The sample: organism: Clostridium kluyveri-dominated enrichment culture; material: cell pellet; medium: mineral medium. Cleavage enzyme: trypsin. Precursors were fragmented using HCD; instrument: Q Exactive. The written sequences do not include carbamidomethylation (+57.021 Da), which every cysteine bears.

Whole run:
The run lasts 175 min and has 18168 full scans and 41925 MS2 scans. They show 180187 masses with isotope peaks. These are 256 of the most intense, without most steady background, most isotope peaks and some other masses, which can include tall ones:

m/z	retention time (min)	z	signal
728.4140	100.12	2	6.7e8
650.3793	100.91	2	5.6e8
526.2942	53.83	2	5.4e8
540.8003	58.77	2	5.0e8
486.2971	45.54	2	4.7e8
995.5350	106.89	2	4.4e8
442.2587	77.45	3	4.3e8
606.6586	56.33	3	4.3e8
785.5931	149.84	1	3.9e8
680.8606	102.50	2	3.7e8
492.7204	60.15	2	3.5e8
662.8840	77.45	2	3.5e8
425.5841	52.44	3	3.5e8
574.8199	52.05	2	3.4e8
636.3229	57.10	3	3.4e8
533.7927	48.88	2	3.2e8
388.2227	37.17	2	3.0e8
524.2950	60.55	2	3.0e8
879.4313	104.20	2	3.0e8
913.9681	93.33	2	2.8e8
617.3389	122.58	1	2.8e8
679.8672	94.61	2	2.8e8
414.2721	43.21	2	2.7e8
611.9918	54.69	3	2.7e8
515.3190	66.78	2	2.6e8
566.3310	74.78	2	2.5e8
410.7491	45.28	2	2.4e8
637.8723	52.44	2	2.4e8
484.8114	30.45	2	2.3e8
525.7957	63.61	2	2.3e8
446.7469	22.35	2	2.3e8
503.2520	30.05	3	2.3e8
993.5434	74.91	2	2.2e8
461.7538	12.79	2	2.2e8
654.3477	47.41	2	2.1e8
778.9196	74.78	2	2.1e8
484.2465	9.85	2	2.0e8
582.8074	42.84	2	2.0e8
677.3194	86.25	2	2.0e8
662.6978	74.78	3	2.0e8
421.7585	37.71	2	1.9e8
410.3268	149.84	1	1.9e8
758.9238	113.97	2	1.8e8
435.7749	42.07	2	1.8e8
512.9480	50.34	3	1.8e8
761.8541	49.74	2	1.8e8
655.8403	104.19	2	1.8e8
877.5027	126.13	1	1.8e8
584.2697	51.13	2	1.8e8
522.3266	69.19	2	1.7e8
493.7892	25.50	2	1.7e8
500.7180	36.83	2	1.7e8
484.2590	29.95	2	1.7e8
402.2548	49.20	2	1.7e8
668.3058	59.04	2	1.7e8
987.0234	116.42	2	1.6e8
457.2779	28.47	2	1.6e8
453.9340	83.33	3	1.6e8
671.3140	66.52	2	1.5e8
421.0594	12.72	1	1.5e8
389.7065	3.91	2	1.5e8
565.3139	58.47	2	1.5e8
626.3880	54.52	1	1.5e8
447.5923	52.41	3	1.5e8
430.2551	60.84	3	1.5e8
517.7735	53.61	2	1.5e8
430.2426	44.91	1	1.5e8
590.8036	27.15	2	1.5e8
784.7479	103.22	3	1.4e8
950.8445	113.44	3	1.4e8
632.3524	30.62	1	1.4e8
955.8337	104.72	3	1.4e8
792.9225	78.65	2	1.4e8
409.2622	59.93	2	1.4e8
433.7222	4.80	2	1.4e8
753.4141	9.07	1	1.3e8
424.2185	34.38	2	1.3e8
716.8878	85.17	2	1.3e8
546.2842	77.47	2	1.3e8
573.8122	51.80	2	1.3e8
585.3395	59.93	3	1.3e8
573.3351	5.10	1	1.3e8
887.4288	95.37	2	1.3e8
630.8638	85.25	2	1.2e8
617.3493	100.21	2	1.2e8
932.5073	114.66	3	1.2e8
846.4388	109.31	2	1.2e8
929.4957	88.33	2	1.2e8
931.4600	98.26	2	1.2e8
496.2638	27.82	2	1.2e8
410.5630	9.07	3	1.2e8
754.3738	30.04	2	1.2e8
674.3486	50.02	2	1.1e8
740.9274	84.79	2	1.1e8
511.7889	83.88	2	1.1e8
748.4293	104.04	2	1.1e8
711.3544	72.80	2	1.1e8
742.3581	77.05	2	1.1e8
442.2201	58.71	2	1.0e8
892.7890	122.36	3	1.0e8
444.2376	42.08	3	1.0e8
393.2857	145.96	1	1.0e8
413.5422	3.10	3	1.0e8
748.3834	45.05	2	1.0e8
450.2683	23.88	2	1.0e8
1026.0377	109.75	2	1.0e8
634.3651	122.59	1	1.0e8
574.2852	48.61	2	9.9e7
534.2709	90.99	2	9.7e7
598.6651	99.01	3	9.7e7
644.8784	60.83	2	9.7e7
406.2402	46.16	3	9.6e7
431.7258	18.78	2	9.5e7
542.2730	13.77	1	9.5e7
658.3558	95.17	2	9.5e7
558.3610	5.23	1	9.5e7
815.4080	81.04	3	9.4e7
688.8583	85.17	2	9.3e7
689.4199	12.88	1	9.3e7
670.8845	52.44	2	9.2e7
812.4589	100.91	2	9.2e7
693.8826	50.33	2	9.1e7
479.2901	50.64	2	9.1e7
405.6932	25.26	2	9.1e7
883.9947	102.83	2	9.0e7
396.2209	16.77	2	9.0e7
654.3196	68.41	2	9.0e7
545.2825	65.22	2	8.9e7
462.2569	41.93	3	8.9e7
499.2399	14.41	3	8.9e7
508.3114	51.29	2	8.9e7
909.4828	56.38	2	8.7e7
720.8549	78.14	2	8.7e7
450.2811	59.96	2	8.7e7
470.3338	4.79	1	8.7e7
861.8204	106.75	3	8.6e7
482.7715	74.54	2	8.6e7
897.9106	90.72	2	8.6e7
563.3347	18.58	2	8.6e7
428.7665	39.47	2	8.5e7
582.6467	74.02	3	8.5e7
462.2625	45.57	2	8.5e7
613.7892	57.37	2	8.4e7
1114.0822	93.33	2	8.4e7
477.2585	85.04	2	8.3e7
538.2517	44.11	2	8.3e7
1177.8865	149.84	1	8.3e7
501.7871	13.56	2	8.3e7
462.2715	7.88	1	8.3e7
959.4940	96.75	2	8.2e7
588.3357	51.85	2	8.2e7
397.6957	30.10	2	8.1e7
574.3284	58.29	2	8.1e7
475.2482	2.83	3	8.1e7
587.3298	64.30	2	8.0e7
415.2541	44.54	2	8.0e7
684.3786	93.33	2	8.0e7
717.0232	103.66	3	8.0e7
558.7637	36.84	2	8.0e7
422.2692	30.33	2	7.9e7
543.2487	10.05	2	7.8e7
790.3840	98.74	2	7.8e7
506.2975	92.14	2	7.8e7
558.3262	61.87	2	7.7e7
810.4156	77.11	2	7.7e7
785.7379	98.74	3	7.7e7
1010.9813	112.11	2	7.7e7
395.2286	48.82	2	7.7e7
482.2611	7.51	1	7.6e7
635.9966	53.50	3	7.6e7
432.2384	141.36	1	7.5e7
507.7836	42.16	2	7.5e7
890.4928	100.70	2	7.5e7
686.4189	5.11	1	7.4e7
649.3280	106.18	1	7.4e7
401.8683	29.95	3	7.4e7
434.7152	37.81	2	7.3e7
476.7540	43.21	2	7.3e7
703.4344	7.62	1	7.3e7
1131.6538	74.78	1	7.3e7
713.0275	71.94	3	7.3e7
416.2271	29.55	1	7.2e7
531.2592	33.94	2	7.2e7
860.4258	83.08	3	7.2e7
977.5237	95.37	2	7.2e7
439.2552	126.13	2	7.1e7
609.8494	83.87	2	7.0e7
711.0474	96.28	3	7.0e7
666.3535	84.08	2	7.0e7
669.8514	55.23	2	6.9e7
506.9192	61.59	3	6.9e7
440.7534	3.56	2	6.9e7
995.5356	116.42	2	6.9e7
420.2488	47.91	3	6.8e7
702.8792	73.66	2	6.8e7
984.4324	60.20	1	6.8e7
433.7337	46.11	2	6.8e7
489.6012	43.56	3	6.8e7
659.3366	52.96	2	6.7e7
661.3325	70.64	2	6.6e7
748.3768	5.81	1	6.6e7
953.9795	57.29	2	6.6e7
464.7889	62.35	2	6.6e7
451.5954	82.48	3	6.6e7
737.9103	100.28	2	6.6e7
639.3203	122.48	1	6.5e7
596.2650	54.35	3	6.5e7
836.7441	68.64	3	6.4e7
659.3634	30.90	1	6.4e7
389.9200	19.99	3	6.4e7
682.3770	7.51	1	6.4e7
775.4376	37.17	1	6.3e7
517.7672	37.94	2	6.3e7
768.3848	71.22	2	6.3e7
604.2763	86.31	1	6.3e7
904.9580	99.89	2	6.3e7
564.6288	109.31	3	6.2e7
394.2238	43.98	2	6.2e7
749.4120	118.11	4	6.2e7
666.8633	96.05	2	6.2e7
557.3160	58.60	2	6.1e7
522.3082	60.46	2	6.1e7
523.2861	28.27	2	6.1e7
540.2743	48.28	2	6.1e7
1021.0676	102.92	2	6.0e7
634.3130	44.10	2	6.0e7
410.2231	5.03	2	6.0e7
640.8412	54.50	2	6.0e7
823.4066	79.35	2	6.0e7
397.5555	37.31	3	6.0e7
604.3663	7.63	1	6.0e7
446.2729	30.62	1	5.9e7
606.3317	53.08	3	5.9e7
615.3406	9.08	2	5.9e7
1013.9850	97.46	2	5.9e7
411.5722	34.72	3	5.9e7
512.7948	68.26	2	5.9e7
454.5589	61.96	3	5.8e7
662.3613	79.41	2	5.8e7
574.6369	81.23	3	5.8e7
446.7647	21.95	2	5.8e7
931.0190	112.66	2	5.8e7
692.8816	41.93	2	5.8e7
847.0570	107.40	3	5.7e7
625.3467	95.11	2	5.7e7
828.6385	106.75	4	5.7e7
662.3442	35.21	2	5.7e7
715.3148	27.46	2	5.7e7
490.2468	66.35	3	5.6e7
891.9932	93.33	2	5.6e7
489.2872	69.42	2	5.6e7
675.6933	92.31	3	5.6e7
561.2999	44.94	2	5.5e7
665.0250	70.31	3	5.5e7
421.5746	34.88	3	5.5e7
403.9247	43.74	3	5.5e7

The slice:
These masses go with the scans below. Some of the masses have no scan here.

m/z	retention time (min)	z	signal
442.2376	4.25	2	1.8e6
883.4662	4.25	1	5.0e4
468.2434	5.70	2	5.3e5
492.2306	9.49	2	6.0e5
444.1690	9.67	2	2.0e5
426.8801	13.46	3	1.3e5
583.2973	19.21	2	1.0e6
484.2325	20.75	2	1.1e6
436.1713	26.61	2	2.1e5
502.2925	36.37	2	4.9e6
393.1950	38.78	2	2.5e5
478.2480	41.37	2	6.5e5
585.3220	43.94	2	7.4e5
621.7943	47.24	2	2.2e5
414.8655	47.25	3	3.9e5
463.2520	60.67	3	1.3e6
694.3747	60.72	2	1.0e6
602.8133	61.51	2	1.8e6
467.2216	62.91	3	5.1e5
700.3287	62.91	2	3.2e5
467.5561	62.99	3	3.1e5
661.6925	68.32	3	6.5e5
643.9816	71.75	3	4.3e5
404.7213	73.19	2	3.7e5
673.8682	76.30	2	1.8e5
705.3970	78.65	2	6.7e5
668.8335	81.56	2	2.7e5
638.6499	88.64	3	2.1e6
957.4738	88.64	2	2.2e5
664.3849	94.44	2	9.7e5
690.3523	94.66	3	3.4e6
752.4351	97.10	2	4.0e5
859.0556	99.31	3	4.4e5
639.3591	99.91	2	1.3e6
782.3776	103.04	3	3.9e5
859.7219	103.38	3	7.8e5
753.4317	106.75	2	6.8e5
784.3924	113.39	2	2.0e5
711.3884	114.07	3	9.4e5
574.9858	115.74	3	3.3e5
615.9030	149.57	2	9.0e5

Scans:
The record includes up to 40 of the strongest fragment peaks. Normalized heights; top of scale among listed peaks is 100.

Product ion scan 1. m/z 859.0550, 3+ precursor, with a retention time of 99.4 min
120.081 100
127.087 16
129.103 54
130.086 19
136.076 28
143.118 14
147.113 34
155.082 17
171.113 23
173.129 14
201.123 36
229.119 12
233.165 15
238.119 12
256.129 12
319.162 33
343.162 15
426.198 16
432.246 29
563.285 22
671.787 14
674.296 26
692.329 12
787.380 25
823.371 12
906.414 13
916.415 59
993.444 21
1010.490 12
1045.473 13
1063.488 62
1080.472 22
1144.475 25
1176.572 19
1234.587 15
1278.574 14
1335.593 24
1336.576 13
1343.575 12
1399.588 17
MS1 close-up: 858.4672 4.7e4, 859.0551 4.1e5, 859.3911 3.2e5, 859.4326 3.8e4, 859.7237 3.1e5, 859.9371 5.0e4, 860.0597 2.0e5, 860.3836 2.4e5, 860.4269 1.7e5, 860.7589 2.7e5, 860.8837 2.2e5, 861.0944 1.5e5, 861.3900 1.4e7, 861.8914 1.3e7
Peptide: KCEQAGIEFIGPTSSM(+15.99)MEMLGDK
Est. probability: 95%
Also possible: none
Annotated peaks:
ion	m/z
y(1)	147.113
y(3)	319.162
y(4)	432.246
y(5)	563.285
y(6)	692.329
y(7)	823.371
y(10)	1144.475
y(12)^2	671.787
y(13)	1399.588
b(6)	674.296
b(7)	787.380
b(8)	916.415
b(9)	1063.488
b(10)	1176.572
y(1)-18	129.103
y(1)-17	130.086
y(9)-64	993.444
y(10)-64	1080.472
y(12)-64	1278.574
y(13)-64	1335.593
b(9)-18	1045.473
internal-GP-28	127.087
internal-GI-28	143.118
internal-GP	155.082
internal-GI	171.113
internal-GPT-18	238.119
internal-GPT	256.129
internal-GPTS	343.162
imm F	120.081

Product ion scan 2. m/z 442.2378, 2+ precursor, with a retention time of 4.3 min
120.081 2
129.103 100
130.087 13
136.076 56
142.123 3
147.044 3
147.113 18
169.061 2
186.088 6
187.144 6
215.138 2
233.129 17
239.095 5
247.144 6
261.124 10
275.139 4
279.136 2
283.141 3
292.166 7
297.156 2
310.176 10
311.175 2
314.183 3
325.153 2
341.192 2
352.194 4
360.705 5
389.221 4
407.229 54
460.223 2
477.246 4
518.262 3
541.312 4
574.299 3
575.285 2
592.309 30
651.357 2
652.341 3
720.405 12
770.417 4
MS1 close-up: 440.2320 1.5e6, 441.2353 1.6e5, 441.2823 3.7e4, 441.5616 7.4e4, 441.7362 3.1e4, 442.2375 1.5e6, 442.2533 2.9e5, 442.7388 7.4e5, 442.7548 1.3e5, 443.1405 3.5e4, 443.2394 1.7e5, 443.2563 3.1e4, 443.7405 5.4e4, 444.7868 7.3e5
Peptide: YKGQPYK
Est. probability: 99%
Also possible: none
Annotated peaks:
ion	m/z
y(1)	147.113
y(2)	310.176
y(3)	407.229
y(5)	592.309
y(6)	720.405
y(6)^2	360.705
b(2)	292.166
b(4)	477.246
b(5)	574.299
y(1)-18	129.103
y(1)-17	130.087
y(3)-18	389.221
y(4)-17	518.262
y(5)-17	575.285
y(6)-17^2	352.194
b(2)-17	275.139
b(4)-17	460.223
internal-GQ	186.088
internal-PY-28	233.129
internal-PY	261.124
internal-GQP	283.141
internal-KGQ	314.183
imm Y	136.076

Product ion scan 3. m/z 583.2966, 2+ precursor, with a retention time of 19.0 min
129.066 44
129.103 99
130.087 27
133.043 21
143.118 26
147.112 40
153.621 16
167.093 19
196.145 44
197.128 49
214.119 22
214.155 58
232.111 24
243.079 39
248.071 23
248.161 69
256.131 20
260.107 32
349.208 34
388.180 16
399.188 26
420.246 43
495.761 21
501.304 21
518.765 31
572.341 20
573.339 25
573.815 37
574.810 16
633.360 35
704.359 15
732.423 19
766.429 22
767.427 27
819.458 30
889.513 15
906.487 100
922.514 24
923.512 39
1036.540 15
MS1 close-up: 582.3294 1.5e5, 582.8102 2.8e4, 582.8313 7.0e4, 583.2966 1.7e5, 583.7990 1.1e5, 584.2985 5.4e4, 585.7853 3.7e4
Peptide: VCSSVNVATTK
Est. probability: 99%
Also possible: none
Annotated peaks:
ion	m/z
y(1)	147.112
y(2)	248.161
y(3)	349.208
y(4)	420.246
y(6)	633.360
y(7)	732.423
y(8)	819.458
y(9)	906.487
b(2)	260.107
y(1)-18	129.103
y(1)-17	130.087
y(5)-18	501.304
a(2)	232.111
internal-SSVN	388.180
imm C(cam)	133.043

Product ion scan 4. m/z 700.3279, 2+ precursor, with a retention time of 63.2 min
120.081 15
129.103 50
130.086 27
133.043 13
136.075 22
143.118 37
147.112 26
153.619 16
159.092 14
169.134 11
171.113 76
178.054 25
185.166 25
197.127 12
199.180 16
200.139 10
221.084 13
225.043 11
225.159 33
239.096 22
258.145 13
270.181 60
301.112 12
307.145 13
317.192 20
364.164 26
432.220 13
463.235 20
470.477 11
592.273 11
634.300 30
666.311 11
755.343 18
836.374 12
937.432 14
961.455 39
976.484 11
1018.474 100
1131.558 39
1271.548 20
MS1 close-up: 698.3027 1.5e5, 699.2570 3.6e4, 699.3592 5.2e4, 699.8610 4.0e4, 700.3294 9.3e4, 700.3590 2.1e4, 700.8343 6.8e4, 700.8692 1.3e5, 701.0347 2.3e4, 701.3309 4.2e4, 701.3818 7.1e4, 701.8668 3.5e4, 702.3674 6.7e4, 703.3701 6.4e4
Peptide: KGWCLYEVGCK
Est. probability: 99%
Also possible: none
Annotated peaks:
ion	m/z
y(1)	147.112
y(2)	307.145
y(3)	364.164
y(4)	463.235
y(5)	592.273
y(6)	755.343
y(10)	1271.548
b(7)	937.432
y(1)-18	129.103
y(1)-17	130.086
b(8)-18	1018.474
imm C(cam)	133.043
imm Y	136.075
imm W	159.092
Another precursor seems to contribute: VAVIGGGNVAMDAAR, 2+, precursor 700.87. Ions: b(2) 171.113, b(3) 270.181, y(3) 317.192, y(4) 432.220, y(6) 634.300, y(10) 961.455, y(12) 1131.558

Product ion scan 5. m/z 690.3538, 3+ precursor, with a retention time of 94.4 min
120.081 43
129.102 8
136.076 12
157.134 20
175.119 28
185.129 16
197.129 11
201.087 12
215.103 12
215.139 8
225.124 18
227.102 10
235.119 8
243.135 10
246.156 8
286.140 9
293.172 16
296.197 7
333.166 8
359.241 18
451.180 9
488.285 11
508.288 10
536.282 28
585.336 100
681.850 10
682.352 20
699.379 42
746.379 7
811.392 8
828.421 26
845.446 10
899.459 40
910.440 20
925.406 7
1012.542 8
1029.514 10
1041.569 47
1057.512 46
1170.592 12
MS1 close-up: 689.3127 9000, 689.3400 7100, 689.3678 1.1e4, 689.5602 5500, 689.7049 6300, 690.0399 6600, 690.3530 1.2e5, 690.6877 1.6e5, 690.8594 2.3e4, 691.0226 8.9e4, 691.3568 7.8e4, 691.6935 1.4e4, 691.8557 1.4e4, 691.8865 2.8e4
Peptide: VDAIHPGYGFLAENPELAR
Est. probability: 99%
Also possible: none
Annotated peaks:
ion	m/z
y(1)	175.119
y(2)	246.156
y(3)	359.241
y(4)	488.285
y(5)	585.336
y(5)^2	293.172
y(6)	699.379
y(7)	828.421
y(8)	899.459
y(9)	1012.542
b(2)	215.103
b(3)	286.140
b(5)	536.282
b(9)	910.440
b(10)	1057.512
b(11)	1170.592
y(6)-17	682.352
y(7)-17	811.392
a(5)	508.288
a(10)	1029.514
internal-AI-28	157.134
internal-AI	185.129
internal-AE	201.087
internal-EL-28	215.139
internal-EL-18	225.124
internal-PE	227.102
internal-HP	235.119
internal-EL	243.135
imm F	120.081
imm Y	136.076

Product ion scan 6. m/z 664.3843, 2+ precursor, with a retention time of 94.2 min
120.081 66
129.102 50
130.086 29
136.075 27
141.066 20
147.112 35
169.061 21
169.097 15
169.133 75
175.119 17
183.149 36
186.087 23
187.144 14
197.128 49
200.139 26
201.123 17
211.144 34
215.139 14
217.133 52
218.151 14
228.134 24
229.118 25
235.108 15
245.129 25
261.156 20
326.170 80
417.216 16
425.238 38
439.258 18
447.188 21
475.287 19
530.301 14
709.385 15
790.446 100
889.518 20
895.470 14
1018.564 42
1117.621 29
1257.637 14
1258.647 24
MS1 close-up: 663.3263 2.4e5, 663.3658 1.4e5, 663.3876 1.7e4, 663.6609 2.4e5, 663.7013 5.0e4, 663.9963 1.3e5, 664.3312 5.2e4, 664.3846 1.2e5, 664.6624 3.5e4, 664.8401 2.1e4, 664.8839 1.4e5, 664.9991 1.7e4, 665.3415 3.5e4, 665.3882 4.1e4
Peptide: IPVEVPAFTLNK
Est. probability: 99%
Also possible: none
Annotated peaks:
ion	m/z
y(1)	147.112
y(2)	261.156
y(4)	475.287
y(7)	790.446
y(8)	889.518
y(9)	1018.564
y(10)	1117.621
b(2)	211.144
b(4)	439.258
y(1)-18	129.102
y(1)-17	130.086
a(2)	183.149
internal-PVE	326.170
internal-PAFT	417.216
internal-PVEV	425.238
internal-PAFTL	530.301
imm F	120.081

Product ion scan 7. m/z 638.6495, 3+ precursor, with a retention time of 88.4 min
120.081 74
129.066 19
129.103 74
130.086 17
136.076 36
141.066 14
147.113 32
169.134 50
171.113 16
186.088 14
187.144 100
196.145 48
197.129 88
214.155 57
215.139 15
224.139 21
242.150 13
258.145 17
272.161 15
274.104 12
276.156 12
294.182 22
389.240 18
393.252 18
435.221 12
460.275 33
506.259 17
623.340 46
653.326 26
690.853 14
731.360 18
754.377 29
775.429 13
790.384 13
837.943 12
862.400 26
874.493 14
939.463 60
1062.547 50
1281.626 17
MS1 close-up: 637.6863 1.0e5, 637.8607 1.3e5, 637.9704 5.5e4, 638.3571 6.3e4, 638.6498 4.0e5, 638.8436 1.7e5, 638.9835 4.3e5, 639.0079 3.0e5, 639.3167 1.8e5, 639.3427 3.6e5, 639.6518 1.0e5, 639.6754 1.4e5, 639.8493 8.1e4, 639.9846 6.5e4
Peptide: VKTEDGTMLGGAMYALEK
Est. probability: 99%
Also possible: none
Annotated peaks:
ion	m/z
y(1)	147.113
y(2)	276.156
y(3)	389.240
y(4)	460.275
y(5)	623.340
y(6)	754.377
y(9)	939.463
b(7)	731.360
b(8)	862.400
y(1)-18	129.103
y(1)-17	130.086
y(2)-18	258.145
internal-GGA	186.088
internal-DGT	274.104
imm Y	136.076

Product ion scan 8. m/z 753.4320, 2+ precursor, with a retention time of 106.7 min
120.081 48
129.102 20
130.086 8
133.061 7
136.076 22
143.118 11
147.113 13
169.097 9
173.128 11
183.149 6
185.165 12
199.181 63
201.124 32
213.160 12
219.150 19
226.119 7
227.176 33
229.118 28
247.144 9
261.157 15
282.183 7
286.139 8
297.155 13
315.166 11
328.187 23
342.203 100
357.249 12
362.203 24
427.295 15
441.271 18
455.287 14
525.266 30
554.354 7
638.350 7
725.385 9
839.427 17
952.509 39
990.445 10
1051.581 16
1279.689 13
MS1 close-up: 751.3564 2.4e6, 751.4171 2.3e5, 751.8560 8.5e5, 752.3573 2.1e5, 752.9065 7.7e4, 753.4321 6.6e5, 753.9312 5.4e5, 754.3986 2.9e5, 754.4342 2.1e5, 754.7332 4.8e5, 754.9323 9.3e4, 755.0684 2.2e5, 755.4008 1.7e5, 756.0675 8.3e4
Peptide: LLDLVINSIYTNK
Est. probability: 99%
Also possible: none
Annotated peaks:
ion	m/z
y(1)	147.113
y(2)	261.157
y(3)	362.203
y(4)	525.266
y(5)	638.350
y(6)	725.385
y(7)	839.427
y(8)	952.509
y(9)	1051.581
y(11)	1279.689
b(2)	227.176
b(3)	342.203
b(4)	455.287
b(5)	554.354
y(1)-18	129.102
y(1)-17	130.086
a(2)	199.181
a(4)	427.295
internal-SI-28	173.128
internal-LV-28	185.165
internal-SI	201.124
internal-LV	213.160
internal-LD	229.118
internal-INS-18	297.155
internal-INS	315.166
internal-DLV	328.187
internal-LDLV	441.271
imm Y	136.076

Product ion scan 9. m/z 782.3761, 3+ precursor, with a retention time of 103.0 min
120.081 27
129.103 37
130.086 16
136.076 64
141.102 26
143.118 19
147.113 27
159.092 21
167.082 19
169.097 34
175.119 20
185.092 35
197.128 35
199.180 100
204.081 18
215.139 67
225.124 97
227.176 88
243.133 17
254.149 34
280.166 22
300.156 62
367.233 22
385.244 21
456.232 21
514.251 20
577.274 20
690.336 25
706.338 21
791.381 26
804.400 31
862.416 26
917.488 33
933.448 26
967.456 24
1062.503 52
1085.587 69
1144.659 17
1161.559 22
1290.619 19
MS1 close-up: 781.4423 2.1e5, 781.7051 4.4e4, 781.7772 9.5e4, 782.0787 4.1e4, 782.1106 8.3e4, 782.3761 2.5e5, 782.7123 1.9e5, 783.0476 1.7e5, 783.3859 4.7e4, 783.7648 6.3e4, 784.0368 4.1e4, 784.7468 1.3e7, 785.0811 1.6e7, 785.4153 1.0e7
Peptide: ELGLPSITDEEVEAATYAHGSR
Est. probability: 99%
Also possible: none
Annotated peaks:
ion	m/z
y(1)	175.119
y(4)	456.232
y(6)	690.336
y(7)	791.381
y(8)	862.416
y(9)	933.448
y(10)	1062.503
y(11)	1161.559
y(12)	1290.619
b(2)	243.133
b(3)	300.156
b(2)-18	225.124
a(2)	215.139
internal-PSITD	514.251
imm Y	136.076

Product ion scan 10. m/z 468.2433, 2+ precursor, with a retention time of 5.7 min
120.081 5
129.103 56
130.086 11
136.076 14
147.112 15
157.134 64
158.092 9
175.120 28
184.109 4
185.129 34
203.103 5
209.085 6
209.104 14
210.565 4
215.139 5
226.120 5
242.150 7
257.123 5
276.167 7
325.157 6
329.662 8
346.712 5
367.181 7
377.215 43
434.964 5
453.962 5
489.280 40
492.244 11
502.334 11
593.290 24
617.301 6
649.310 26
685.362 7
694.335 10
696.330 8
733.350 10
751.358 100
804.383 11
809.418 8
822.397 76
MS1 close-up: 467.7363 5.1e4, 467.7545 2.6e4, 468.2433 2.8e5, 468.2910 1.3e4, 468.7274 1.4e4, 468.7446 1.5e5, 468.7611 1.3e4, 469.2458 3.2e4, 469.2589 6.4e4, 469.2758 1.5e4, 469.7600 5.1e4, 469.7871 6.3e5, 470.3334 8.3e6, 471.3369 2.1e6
Peptide: IAGTTDTTR
Est. probability: 99%
Also possible: none
Annotated peaks:
ion	m/z
y(1)	175.120
y(2)	276.167
y(3)	377.215
y(4)	492.244
y(5)	593.290
y(6)	694.335
y(7)	751.358
y(8)	822.397
b(2)	185.129
b(3)	242.150
y(1)-17	158.092
y(7)-18	733.350
y(7)-18^2	367.181
y(8)-18	804.383
a(2)	157.134
internal-TT	203.103

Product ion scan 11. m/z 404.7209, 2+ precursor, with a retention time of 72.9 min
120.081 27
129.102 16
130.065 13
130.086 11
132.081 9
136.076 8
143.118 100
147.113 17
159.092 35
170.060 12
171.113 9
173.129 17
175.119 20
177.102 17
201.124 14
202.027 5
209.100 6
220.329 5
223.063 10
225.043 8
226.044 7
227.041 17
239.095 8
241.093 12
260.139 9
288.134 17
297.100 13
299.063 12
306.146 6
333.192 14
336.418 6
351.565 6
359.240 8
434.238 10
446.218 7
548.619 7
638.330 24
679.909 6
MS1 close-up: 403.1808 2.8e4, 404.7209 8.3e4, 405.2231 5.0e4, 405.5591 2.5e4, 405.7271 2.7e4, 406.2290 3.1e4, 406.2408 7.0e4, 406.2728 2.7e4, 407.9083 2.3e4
Peptide: GLGFTWK
Est. probability: 55%
Also possible: none
Annotated peaks:
ion	m/z
y(1)	147.113
y(2)	333.192
y(3)	434.238
y(5)	638.330
b(2)	171.113
y(1)-18	129.102
y(1)-17	130.086
a(2)	143.118
internal-TW-28	260.139
internal-TW	288.134
internal-GFT	306.146
imm F	120.081
imm W	159.092

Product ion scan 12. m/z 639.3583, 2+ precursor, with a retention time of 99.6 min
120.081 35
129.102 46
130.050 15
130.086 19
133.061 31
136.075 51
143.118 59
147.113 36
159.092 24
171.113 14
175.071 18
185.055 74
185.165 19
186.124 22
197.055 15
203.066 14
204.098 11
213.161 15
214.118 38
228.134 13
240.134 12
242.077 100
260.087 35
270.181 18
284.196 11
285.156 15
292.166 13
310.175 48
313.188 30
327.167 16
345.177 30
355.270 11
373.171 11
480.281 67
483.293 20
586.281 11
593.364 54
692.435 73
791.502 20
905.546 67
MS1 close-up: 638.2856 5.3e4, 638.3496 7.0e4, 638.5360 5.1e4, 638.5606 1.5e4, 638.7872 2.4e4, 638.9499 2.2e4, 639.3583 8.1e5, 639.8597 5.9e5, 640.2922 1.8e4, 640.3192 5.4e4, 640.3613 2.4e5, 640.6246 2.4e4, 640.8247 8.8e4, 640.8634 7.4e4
Peptide: DSGINVVIGLYK
Est. probability: 99%
Also possible: none
Annotated peaks:
ion	m/z
y(1)	147.113
y(2)	310.175
y(4)	480.281
y(5)	593.364
y(6)	692.435
y(7)	791.502
y(8)	905.546
b(2)	203.066
b(3)	260.087
b(4)	373.171
b(6)	586.281
y(1)-18	129.102
y(1)-17	130.086
y(2)-18	292.166
b(2)-18	185.055
b(3)-18	242.077
a(2)	175.071
a(4)	345.177
internal-GI-28	143.118
internal-GI	171.113
internal-VI-28	185.165
internal-NV-28	186.124
internal-VI	213.161
internal-NV	214.118
internal-IN	228.134
internal-VIG	270.181
internal-IGL	284.196
internal-GIN	285.156
internal-NVV	313.188
imm Y	136.075

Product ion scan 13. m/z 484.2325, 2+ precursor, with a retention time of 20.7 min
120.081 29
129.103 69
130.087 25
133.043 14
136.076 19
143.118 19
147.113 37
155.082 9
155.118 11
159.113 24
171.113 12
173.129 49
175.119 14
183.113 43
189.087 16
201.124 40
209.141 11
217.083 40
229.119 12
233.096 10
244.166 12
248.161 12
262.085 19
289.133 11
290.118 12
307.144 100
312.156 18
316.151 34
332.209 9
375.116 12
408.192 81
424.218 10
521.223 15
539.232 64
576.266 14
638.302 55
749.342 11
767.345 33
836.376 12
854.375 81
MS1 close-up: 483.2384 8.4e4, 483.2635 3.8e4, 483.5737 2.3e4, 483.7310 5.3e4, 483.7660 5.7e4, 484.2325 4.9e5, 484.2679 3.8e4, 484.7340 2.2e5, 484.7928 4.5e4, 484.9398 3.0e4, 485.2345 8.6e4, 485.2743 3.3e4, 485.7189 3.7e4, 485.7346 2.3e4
Peptide: ISEVMTCK
Est. probability: 99%
Also possible: none
Annotated peaks:
ion	m/z
y(1)	147.113
y(2)	307.144
y(3)	408.192
y(4)	539.232
y(5)	638.302
y(6)	767.345
y(7)	854.375
b(2)	201.124
y(1)-18	129.103
y(1)-17	130.087
y(2)-18	289.133
y(2)-17	290.118
y(4)-18	521.223
b(2)-18	183.113
b(3)-18	312.156
a(2)	173.129
internal-SE-28	189.087
internal-SE	217.083
internal-EV	229.119
internal-MT	233.096
internal-TC	262.085
internal-SEV	316.151
imm C(cam)	133.043

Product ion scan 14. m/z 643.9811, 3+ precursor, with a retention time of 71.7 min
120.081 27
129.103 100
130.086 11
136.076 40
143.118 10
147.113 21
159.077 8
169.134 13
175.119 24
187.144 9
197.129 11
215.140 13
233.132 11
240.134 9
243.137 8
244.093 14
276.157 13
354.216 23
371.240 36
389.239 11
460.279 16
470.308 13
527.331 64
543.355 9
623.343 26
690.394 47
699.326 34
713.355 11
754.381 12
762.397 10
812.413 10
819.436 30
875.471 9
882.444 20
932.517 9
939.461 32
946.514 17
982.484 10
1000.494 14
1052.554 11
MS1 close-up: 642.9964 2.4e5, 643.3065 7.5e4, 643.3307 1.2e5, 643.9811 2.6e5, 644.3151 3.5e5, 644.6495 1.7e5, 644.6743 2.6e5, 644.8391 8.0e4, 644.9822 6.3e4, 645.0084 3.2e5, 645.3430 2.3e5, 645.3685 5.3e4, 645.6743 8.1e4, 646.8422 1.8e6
Compared with scan 7, this peptide measures about 15.99 Da heavier. Recurring here: that scan's y(1), y(2), y(3), y(4), y(5), y(6) and y(9).
Peptide: VKTEDGTM(+15.99)LGGAMYALEK
Est. probability: 99%
Also possible: none
Annotated peaks:
ion	m/z
y(1)	147.113
y(2)	276.157
y(3)	389.239
y(4)	460.279
y(5)	623.343
y(6)	754.381
y(8)	882.444
y(9)	939.461
y(10)	1052.554
y(1)-18	129.103
y(1)-17	130.086
b(7)-18	713.355
imm Y	136.076

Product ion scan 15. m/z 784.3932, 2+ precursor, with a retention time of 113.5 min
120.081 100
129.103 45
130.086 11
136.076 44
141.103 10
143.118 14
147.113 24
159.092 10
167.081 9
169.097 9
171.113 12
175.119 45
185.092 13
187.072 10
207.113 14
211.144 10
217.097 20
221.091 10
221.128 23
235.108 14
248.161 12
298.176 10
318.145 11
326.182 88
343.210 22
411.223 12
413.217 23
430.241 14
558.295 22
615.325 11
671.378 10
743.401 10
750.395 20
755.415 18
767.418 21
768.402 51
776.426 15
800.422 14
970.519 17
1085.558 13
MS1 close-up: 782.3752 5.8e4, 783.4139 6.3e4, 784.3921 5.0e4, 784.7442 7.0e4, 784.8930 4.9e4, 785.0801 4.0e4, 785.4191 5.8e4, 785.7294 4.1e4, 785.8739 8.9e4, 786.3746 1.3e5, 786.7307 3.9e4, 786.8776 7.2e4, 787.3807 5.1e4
Peptide: FSTFDGIELFYTK
Est. probability: 90%
Also possible: none
Annotated peaks:
ion	m/z
y(1)	147.113
y(2)	248.161
y(3)	411.223
y(4)	558.295
y(5)	671.378
y(6)	800.422
y(8)	970.519
y(9)	1085.558
b(2)	235.108
y(1)-18	129.103
y(1)-17	130.086
b(2)-18	217.097
b(3)-18	318.145
a(2)	207.113
imm F	120.081
imm Y	136.076

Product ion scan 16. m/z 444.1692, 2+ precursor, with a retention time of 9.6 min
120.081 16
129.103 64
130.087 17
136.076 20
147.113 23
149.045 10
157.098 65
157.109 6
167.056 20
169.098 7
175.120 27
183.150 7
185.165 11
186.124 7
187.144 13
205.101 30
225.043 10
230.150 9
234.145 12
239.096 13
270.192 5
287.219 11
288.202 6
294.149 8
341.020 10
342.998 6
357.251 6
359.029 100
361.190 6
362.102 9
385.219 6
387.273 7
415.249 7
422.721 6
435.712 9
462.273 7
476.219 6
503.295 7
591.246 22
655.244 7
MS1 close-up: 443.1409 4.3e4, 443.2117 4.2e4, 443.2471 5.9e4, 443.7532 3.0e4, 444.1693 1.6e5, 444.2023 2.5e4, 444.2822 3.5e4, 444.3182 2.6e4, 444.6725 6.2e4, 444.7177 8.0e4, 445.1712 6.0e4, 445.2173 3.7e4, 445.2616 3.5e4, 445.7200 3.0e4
Peptide: TMDDMM(+15.99)K
Est. probability: 80%
Also possible: TMDDM(+15.99)MK (10%)
Annotated peaks, taking the likeliest candidate:
ion	m/z
y(1)	147.113
y(2)	294.149
y(5)	655.244
y(1)-18	129.103
y(1)-17	130.087
y(2)-64	230.150
y(3)-64	361.190
y(4)-64	476.219
y(5)-64	591.246
a(2)	205.101

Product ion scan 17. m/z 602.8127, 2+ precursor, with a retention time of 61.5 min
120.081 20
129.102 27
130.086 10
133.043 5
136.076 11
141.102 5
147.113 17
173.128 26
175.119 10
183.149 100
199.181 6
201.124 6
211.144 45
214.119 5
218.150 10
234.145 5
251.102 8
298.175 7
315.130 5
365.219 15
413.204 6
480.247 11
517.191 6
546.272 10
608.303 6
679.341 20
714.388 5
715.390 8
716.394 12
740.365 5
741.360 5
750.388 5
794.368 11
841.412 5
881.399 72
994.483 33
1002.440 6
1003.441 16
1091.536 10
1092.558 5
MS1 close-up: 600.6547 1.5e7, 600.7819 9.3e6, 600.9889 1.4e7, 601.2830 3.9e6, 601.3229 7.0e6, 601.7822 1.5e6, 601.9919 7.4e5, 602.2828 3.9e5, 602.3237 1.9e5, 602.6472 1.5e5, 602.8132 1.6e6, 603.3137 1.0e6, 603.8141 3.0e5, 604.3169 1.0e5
Peptide: LPISDAQDFAK
Est. probability: 99%
Also possible: none
Annotated peaks:
ion	m/z
y(1)	147.113
y(2)	218.150
y(3)	365.219
y(4)	480.247
y(5)	608.303
y(6)	679.341
y(7)	794.368
y(8)	881.399
y(9)	994.483
y(10)	1091.536
y(10)^2	546.272
b(2)	211.144
y(1)-18	129.102
y(1)-17	130.086
y(2)-17	201.124
a(2)	183.149
internal-PIS	298.175
internal-DAQ	315.130
internal-PISD	413.204
imm F	120.081

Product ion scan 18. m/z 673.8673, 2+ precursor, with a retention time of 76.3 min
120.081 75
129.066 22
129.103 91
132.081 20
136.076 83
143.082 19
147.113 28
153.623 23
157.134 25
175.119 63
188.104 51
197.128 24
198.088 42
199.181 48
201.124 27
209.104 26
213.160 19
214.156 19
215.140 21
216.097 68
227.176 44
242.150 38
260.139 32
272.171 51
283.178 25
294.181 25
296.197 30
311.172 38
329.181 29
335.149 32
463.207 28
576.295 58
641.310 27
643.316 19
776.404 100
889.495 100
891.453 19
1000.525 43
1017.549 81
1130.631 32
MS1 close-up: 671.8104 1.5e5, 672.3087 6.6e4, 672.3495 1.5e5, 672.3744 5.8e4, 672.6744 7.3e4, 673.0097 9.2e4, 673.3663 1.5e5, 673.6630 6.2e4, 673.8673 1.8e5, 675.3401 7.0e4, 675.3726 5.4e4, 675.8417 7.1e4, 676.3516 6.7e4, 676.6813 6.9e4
Peptide: NTLQLTVLQCR isolated at M+1
Est. probability: 99%
Also possible: none
Annotated peaks:
ion	m/z
y(1)	175.119
y(2)	335.149
y(3)	463.207
y(4)	576.295
y(6)	776.404
y(7)	889.495
y(8)	1017.549
y(9)	1130.631
b(2)	216.097
b(3)	329.181
y(8)-17	1000.525
b(2)-18	198.088
b(3)-18	311.172
a(2)	188.104
internal-TL-18	197.128
internal-TV	201.124
internal-VL	213.160
internal-LQ-28	214.156
internal-TL	215.140
internal-LQ	242.150

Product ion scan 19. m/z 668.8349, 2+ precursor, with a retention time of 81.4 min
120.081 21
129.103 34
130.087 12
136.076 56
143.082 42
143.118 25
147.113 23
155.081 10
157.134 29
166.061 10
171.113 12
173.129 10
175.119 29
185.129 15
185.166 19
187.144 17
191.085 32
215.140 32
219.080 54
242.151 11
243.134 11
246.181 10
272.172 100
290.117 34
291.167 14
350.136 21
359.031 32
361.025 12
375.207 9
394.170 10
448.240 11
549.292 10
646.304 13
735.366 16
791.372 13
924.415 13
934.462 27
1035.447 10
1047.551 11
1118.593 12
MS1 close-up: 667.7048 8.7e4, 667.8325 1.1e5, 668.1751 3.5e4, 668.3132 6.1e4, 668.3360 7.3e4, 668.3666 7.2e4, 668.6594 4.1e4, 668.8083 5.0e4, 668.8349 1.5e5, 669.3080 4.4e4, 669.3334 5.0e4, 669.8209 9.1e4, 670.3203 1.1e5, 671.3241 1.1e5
Peptide: SMAIAQWTSDVK
Est. probability: 99%
Also possible: none
Annotated peaks:
ion	m/z
y(1)	147.113
y(2)	246.181
y(4)	448.240
y(5)	549.292
y(6)	735.366
y(8)	934.462
y(9)	1047.551
y(10)	1118.593
b(2)	219.080
b(3)	290.117
y(1)-18	129.103
y(1)-17	130.087
a(2)	191.085

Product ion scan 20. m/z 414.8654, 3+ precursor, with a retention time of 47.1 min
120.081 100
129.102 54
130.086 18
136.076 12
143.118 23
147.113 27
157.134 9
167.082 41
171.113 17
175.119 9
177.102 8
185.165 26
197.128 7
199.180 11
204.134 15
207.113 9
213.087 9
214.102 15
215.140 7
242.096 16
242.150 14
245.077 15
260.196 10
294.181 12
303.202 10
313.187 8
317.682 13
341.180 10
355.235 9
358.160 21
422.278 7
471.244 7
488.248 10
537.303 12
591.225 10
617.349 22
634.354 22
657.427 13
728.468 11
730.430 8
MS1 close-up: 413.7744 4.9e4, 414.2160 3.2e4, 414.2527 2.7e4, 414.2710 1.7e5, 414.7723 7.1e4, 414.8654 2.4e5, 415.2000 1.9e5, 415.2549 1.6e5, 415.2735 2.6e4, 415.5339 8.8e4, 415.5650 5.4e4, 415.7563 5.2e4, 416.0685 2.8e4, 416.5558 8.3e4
Peptide: QMFSDPDKFK
Est. probability: 99%
Also possible: none
Annotated peaks:
ion	m/z
y(1)	147.113
y(2)	294.181
y(3)	422.278
y(4)	537.303
y(5)	634.354
y(5)^2	317.682
y(1)-18	129.102
y(1)-17	130.086
b(2)-18	242.096
b(5)-18	591.225
internal-PDK	341.180
internal-PDKF	488.248
imm F	120.081

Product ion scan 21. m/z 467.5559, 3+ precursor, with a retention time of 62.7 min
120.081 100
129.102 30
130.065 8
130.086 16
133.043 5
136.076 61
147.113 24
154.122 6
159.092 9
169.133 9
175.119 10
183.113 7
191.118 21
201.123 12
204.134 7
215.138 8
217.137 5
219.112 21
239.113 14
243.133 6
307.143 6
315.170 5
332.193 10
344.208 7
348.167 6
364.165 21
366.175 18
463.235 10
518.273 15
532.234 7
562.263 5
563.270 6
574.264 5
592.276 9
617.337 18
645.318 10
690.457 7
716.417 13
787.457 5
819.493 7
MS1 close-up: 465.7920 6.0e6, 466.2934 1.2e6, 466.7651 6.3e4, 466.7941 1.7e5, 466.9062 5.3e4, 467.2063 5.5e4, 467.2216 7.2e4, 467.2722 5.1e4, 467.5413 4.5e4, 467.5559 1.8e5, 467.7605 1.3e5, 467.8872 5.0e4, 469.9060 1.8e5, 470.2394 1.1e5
Peptide: KGWCLYEVGCK isolated at M+1
Est. probability: 99%
Also possible: none
Annotated peaks:
ion	m/z
y(1)	147.113
y(2)	307.143
y(3)	364.165
y(4)	463.235
y(5)	592.276
b(4)	532.234
b(5)	645.318
y(1)-18	129.102
y(1)-17	130.086
y(5)-18	574.264
a(3)	344.208
imm C(cam)	133.043
imm Y	136.076
imm W	159.092

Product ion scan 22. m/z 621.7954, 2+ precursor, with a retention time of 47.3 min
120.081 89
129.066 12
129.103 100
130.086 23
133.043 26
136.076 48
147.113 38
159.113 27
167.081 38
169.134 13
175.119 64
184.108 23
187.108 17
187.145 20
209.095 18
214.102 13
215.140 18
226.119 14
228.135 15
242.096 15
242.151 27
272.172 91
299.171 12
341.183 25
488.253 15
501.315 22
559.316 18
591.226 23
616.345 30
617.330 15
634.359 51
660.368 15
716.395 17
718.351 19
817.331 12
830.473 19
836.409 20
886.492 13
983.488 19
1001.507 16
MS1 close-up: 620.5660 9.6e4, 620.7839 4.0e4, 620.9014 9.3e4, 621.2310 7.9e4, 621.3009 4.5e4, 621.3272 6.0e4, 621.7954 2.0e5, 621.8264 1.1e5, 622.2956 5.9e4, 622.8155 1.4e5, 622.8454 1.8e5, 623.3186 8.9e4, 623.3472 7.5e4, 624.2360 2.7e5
Peptide: QMFSDPDKFK
Est. probability: 90%
Also possible: none
Annotated peaks:
ion	m/z
y(1)	147.113
y(5)	634.359
y(7)	836.409
y(8)	983.488
y(1)-18	129.103
y(1)-17	130.086
y(5)-18	616.345
y(5)-17	617.330
b(2)-18	242.096
b(5)-18	591.226
internal-PDK	341.183
internal-PDKF	488.253
imm F	120.081

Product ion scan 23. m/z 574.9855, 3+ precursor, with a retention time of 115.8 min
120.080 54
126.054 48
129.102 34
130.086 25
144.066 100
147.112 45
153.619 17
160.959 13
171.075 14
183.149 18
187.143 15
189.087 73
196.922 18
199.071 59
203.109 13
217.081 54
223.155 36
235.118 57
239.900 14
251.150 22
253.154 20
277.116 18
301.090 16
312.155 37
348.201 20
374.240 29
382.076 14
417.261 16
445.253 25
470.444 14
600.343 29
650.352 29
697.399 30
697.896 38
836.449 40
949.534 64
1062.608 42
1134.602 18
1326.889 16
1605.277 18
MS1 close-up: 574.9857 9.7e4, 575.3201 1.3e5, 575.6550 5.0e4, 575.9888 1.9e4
Peptide: DTLPPHILSVFENLK
Est. probability: 99%
Also possible: none
Annotated peaks:
ion	m/z
y(1)	147.112
y(3)	374.240
y(5)	650.352
y(7)	836.449
y(8)	949.534
y(9)	1062.608
y(10)^2	600.343
y(12)^2	697.399
b(2)	217.081
y(1)-18	129.102
y(1)-17	130.086
b(2)-18	199.071
b(3)-18	312.155
a(2)	189.087
internal-HI-28	223.155
internal-PH	235.118
internal-HI	251.150
internal-FE	277.116
internal-PHI	348.201
internal-LPPH	445.253
imm F	120.080
y(12)^2 13C	697.896

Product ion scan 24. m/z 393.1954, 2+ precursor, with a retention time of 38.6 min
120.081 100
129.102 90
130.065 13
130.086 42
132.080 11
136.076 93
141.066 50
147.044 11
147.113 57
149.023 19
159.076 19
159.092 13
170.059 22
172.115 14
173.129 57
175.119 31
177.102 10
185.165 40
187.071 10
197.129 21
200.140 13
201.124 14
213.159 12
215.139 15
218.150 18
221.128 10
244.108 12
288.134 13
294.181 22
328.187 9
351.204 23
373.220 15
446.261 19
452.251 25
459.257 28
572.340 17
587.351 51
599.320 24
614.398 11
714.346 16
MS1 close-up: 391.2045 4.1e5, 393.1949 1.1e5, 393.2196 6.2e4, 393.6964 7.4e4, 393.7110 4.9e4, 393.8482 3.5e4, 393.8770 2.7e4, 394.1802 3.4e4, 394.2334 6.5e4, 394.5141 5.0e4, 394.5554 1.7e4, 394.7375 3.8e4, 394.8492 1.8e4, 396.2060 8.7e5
Peptide: ADFTGFK
Est. probability: 95%
Also possible: none
Annotated peaks:
ion	m/z
y(1)	147.113
y(2)	294.181
y(3)	351.204
y(4)	452.251
y(5)	599.320
y(6)	714.346
b(2)	187.071
y(1)-18	129.102
y(1)-17	130.086
a(2)	159.076
imm F	120.081

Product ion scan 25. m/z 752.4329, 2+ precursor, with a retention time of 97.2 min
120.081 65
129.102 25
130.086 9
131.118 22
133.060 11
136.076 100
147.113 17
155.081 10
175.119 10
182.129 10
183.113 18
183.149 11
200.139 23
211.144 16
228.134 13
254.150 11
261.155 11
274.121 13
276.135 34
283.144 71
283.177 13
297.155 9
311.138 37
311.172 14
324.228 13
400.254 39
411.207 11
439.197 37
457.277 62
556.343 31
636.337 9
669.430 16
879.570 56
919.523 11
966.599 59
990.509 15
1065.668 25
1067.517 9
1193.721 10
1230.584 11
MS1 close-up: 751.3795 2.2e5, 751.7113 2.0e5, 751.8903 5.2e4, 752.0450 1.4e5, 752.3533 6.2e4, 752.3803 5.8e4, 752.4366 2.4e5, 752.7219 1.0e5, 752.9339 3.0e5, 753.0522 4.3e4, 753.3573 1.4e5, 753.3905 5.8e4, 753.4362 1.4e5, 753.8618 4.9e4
Peptide: YFQVSPIIVGPGVK
Est. probability: 99%
Also possible: none
Annotated peaks:
ion	m/z
y(1)	147.113
y(4)	400.254
y(5)	457.277
y(6)	556.343
y(7)	669.430
y(9)	879.570
y(10)	966.599
y(11)	1065.668
y(12)	1193.721
b(2)	311.138
b(3)	439.197
y(1)-18	129.102
y(1)-17	130.086
a(2)	283.144
a(3)	411.207
internal-GP	155.081
internal-PI-28	183.149
internal-QV-28	200.139
internal-PI	211.144
internal-QV	228.134
internal-VGP	254.150
internal-FQ	276.135
internal-VGPG	311.172
internal-PII	324.228
imm F	120.081
imm Y	136.076

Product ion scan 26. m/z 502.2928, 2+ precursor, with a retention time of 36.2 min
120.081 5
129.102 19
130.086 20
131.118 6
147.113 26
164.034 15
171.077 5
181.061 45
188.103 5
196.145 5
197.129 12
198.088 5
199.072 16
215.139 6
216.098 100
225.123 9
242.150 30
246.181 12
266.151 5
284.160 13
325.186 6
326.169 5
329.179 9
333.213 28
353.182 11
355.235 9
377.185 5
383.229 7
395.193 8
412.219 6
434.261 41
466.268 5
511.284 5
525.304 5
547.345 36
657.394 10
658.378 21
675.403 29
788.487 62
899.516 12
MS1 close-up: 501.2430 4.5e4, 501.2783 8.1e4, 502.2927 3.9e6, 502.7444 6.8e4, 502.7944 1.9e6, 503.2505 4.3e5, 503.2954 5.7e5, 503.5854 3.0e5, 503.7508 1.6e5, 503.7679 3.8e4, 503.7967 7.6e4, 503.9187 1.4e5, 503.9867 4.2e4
Peptide: SQLQLTSVK
Est. probability: 99%
Also possible: none
Annotated peaks:
ion	m/z
y(1)	147.113
y(2)	246.181
y(3)	333.213
y(4)	434.261
y(5)	547.345
y(6)	675.403
y(7)	788.487
b(2)	216.098
b(3)	329.179
y(1)-18	129.102
y(1)-17	130.086
y(6)-18	657.394
y(6)-17	658.378
y(8)-17	899.516
b(2)-18	198.088
b(2)-17	199.072
a(2)	188.103
internal-LT-18	197.129
internal-LT	215.139
internal-QL	242.150
internal-LQL	355.235

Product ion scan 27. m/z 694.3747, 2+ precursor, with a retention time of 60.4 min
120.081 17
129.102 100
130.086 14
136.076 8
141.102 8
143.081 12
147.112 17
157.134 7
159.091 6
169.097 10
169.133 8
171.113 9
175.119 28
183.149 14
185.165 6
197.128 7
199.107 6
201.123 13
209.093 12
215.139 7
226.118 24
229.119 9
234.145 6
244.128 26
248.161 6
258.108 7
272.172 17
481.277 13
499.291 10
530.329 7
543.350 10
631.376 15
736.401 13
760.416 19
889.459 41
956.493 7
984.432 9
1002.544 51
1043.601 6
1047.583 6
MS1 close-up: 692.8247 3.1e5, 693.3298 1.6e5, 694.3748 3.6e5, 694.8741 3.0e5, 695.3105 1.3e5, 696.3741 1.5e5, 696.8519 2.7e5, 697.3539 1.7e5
Peptide: AADKLEETILER
Est. probability: 99%
Also possible: none
Annotated peaks:
ion	m/z
y(1)	175.119
y(4)	530.329
y(5)	631.376
y(6)	760.416
y(7)	889.459
y(8)	1002.544
b(2)	143.081
b(3)	258.108
b(5)	499.291
b(5)-18	481.277

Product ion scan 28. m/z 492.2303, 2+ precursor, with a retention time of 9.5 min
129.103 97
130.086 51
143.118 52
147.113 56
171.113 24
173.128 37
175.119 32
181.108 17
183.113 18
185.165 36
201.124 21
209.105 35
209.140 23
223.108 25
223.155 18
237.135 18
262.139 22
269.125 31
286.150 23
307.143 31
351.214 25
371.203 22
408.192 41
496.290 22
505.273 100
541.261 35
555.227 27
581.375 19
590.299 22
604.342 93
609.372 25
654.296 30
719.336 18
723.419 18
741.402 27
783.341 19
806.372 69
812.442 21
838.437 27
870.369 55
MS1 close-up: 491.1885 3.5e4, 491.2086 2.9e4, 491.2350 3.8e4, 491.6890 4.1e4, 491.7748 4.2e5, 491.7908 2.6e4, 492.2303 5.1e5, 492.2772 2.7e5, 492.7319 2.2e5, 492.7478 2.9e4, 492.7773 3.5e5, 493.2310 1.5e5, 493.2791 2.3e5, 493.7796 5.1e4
Against scan 13, this peptide measures about 16.00 Da heavier. The peaks in common include that scan's b(2), y(1), y(2) and y(3). Shifted by that mass: that scan's y(4) to 555.227, y(5) to 654.296, y(6) to 783.341, y(7) to 870.369.
Peptide: ISEVM(+15.99)TCK
Est. probability: 99%
Also possible: none
Annotated peaks:
ion	m/z
y(1)	147.113
y(2)	307.143
y(3)	408.192
y(4)	555.227
y(5)	654.296
y(6)	783.341
y(7)	870.369
b(2)	201.124
y(1)-18	129.103
y(1)-17	130.086
y(5)-64	590.299
y(6)-64	719.336
y(7)-64	806.372
b(2)-18	183.113
a(2)	173.128

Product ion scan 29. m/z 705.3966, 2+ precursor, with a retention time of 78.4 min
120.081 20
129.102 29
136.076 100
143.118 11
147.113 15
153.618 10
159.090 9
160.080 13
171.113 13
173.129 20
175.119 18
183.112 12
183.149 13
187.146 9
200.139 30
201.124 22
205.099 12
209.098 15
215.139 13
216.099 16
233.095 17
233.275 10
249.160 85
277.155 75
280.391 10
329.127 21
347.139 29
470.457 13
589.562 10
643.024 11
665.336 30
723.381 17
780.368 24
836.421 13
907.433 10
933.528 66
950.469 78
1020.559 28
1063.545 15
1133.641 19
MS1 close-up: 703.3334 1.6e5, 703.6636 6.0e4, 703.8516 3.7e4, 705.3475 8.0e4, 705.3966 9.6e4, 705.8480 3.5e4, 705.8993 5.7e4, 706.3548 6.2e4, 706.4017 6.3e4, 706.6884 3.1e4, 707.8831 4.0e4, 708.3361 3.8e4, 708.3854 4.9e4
Peptide: IYLSPISSSTLTK
Est. probability: 90%
Also possible: none
Annotated peaks:
ion	m/z
y(1)	147.113
y(9)	933.528
y(10)	1020.559
y(11)	1133.641
b(2)	277.155
y(1)-18	129.102
a(2)	249.160
internal-LS-28	173.129
internal-LS-18	183.112
internal-TL-28	187.146
internal-LS	201.124
internal-TL	215.139
imm Y	136.076

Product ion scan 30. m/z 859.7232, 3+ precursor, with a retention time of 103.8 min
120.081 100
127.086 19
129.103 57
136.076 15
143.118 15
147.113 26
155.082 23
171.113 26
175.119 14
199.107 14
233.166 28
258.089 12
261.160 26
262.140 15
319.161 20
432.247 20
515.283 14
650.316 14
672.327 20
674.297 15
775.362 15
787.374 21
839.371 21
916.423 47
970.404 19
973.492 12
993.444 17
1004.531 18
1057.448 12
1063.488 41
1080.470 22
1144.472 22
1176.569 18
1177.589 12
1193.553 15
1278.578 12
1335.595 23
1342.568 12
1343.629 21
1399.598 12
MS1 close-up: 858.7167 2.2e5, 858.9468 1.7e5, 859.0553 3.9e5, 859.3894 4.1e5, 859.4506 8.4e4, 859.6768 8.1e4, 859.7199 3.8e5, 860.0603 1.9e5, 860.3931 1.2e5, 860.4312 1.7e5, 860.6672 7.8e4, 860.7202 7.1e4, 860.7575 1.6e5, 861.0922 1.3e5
Peptide: KCEQAGIEFIGPTSSMM(+15.99)EMLGDK isolated at M+2
Est. probability: 50%
Also possible: KCEQAGIEFIGPTSSMMEM(+15.99)LGDK isolated at M+2 (45%)
Annotated peaks, taking the likeliest candidate:
ion	m/z
y(1)	147.113
y(2)	262.140
y(3)	319.161
y(4)	432.247
y(7)	839.371
y(8)	970.404
y(9)	1057.448
y(10)	1144.472
y(12)	1342.568
y(13)	1399.598
b(6)	674.297
b(7)	787.374
b(8)	916.423
b(9)	1063.488
b(10)	1176.569
y(1)-18	129.103
y(7)-64	775.362
y(9)-64	993.444
y(10)-64	1080.470
y(12)-64	1278.578
y(13)-64	1335.595
internal-GP-28	127.086
internal-GI-28	143.118
internal-GP	155.082
internal-GI	171.113
internal-PT	199.107
internal-FI-28	233.166
internal-FI	261.160
imm F	120.081

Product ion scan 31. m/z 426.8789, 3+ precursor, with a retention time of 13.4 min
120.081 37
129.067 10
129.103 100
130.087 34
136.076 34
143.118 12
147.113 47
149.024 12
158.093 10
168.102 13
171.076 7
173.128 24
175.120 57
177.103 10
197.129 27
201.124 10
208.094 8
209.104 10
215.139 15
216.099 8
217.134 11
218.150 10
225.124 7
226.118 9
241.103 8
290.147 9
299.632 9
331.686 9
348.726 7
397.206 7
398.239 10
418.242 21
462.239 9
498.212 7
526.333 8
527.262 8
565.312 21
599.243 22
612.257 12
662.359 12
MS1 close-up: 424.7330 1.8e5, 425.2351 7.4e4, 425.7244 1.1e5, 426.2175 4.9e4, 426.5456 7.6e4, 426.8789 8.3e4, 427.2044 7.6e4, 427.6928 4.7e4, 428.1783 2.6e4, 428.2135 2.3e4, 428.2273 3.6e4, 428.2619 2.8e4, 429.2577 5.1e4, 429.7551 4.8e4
Peptide: QSERDPFKDR isolated at M+1
Est. probability: 99%
Also possible: none
Annotated peaks:
ion	m/z
y(1)	175.120
y(2)	290.147
y(3)	418.242
y(4)	565.312
y(5)	662.359
y(5)^2	331.686
b(2)	216.099
y(1)-17	158.093
b(5)-17	599.243
b(5)-18^2	299.632
imm F	120.081

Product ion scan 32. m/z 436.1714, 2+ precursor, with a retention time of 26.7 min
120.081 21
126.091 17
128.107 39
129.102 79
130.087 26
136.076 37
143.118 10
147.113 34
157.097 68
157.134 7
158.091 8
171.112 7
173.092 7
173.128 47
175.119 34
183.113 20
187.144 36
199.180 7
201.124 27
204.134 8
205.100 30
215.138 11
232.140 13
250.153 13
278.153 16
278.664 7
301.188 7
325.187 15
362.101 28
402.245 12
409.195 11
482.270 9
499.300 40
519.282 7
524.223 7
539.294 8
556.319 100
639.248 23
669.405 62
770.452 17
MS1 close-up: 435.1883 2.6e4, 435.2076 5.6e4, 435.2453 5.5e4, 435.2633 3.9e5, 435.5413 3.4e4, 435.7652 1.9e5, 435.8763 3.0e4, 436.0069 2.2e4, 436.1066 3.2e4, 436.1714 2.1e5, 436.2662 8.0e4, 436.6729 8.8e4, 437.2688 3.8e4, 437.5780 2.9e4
Peptide: TMDDMMK
Est. probability: 99%
Also possible: none
Annotated peaks:
ion	m/z
y(1)	147.113
y(2)	278.153
y(3)	409.195
y(4)	524.223
y(5)	639.248
y(1)-18	129.102
y(1)-17	130.087
a(2)	205.100

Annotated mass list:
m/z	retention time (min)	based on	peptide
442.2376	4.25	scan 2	YKGQPYK
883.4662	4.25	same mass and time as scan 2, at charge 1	YKGQPYK
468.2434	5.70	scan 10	IAGTTDTTR
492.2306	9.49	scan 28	ISEVM(+15.99)TCK
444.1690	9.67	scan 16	TMDDMM(+15.99)K (site uncertain)
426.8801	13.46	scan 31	QSERDPFKDR isolated at M+1
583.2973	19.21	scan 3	VCSSVNVATTK
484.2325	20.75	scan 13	ISEVMTCK
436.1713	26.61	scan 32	TMDDMMK
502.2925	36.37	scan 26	SQLQLTSVK
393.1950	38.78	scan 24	ADFTGFK
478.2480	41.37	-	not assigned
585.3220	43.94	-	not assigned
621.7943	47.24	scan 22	QMFSDPDKFK
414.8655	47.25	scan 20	QMFSDPDKFK
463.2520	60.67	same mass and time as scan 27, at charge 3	AADKLEETILER
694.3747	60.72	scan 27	AADKLEETILER
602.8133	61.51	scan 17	LPISDAQDFAK
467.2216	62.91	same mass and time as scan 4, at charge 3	KGWCLYEVGCK
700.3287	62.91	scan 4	KGWCLYEVGCK
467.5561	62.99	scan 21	KGWCLYEVGCK isolated at M+1
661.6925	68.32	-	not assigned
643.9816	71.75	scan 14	VKTEDGTM(+15.99)LGGAMYALEK
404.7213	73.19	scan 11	GLGFTWK (uncertain)
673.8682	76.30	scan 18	NTLQLTVLQCR isolated at M+1
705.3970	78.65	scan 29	IYLSPISSSTLTK
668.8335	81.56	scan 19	SMAIAQWTSDVK
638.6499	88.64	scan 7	VKTEDGTMLGGAMYALEK
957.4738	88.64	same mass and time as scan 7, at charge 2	VKTEDGTMLGGAMYALEK
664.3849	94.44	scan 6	IPVEVPAFTLNK
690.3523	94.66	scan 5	VDAIHPGYGFLAENPELAR
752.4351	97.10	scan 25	YFQVSPIIVGPGVK
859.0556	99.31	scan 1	KCEQAGIEFIGPTSSM(+15.99)MEMLGDK
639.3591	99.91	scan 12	DSGINVVIGLYK
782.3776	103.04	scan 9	ELGLPSITDEEVEAATYAHGSR
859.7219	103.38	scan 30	KCEQAGIEFIGPTSSMM(+15.99)EMLGDK isolated at M+2 (site uncertain)
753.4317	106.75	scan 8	LLDLVINSIYTNK
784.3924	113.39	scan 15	FSTFDGIELFYTK
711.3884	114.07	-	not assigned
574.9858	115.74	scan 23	DTLPPHILSVFENLK
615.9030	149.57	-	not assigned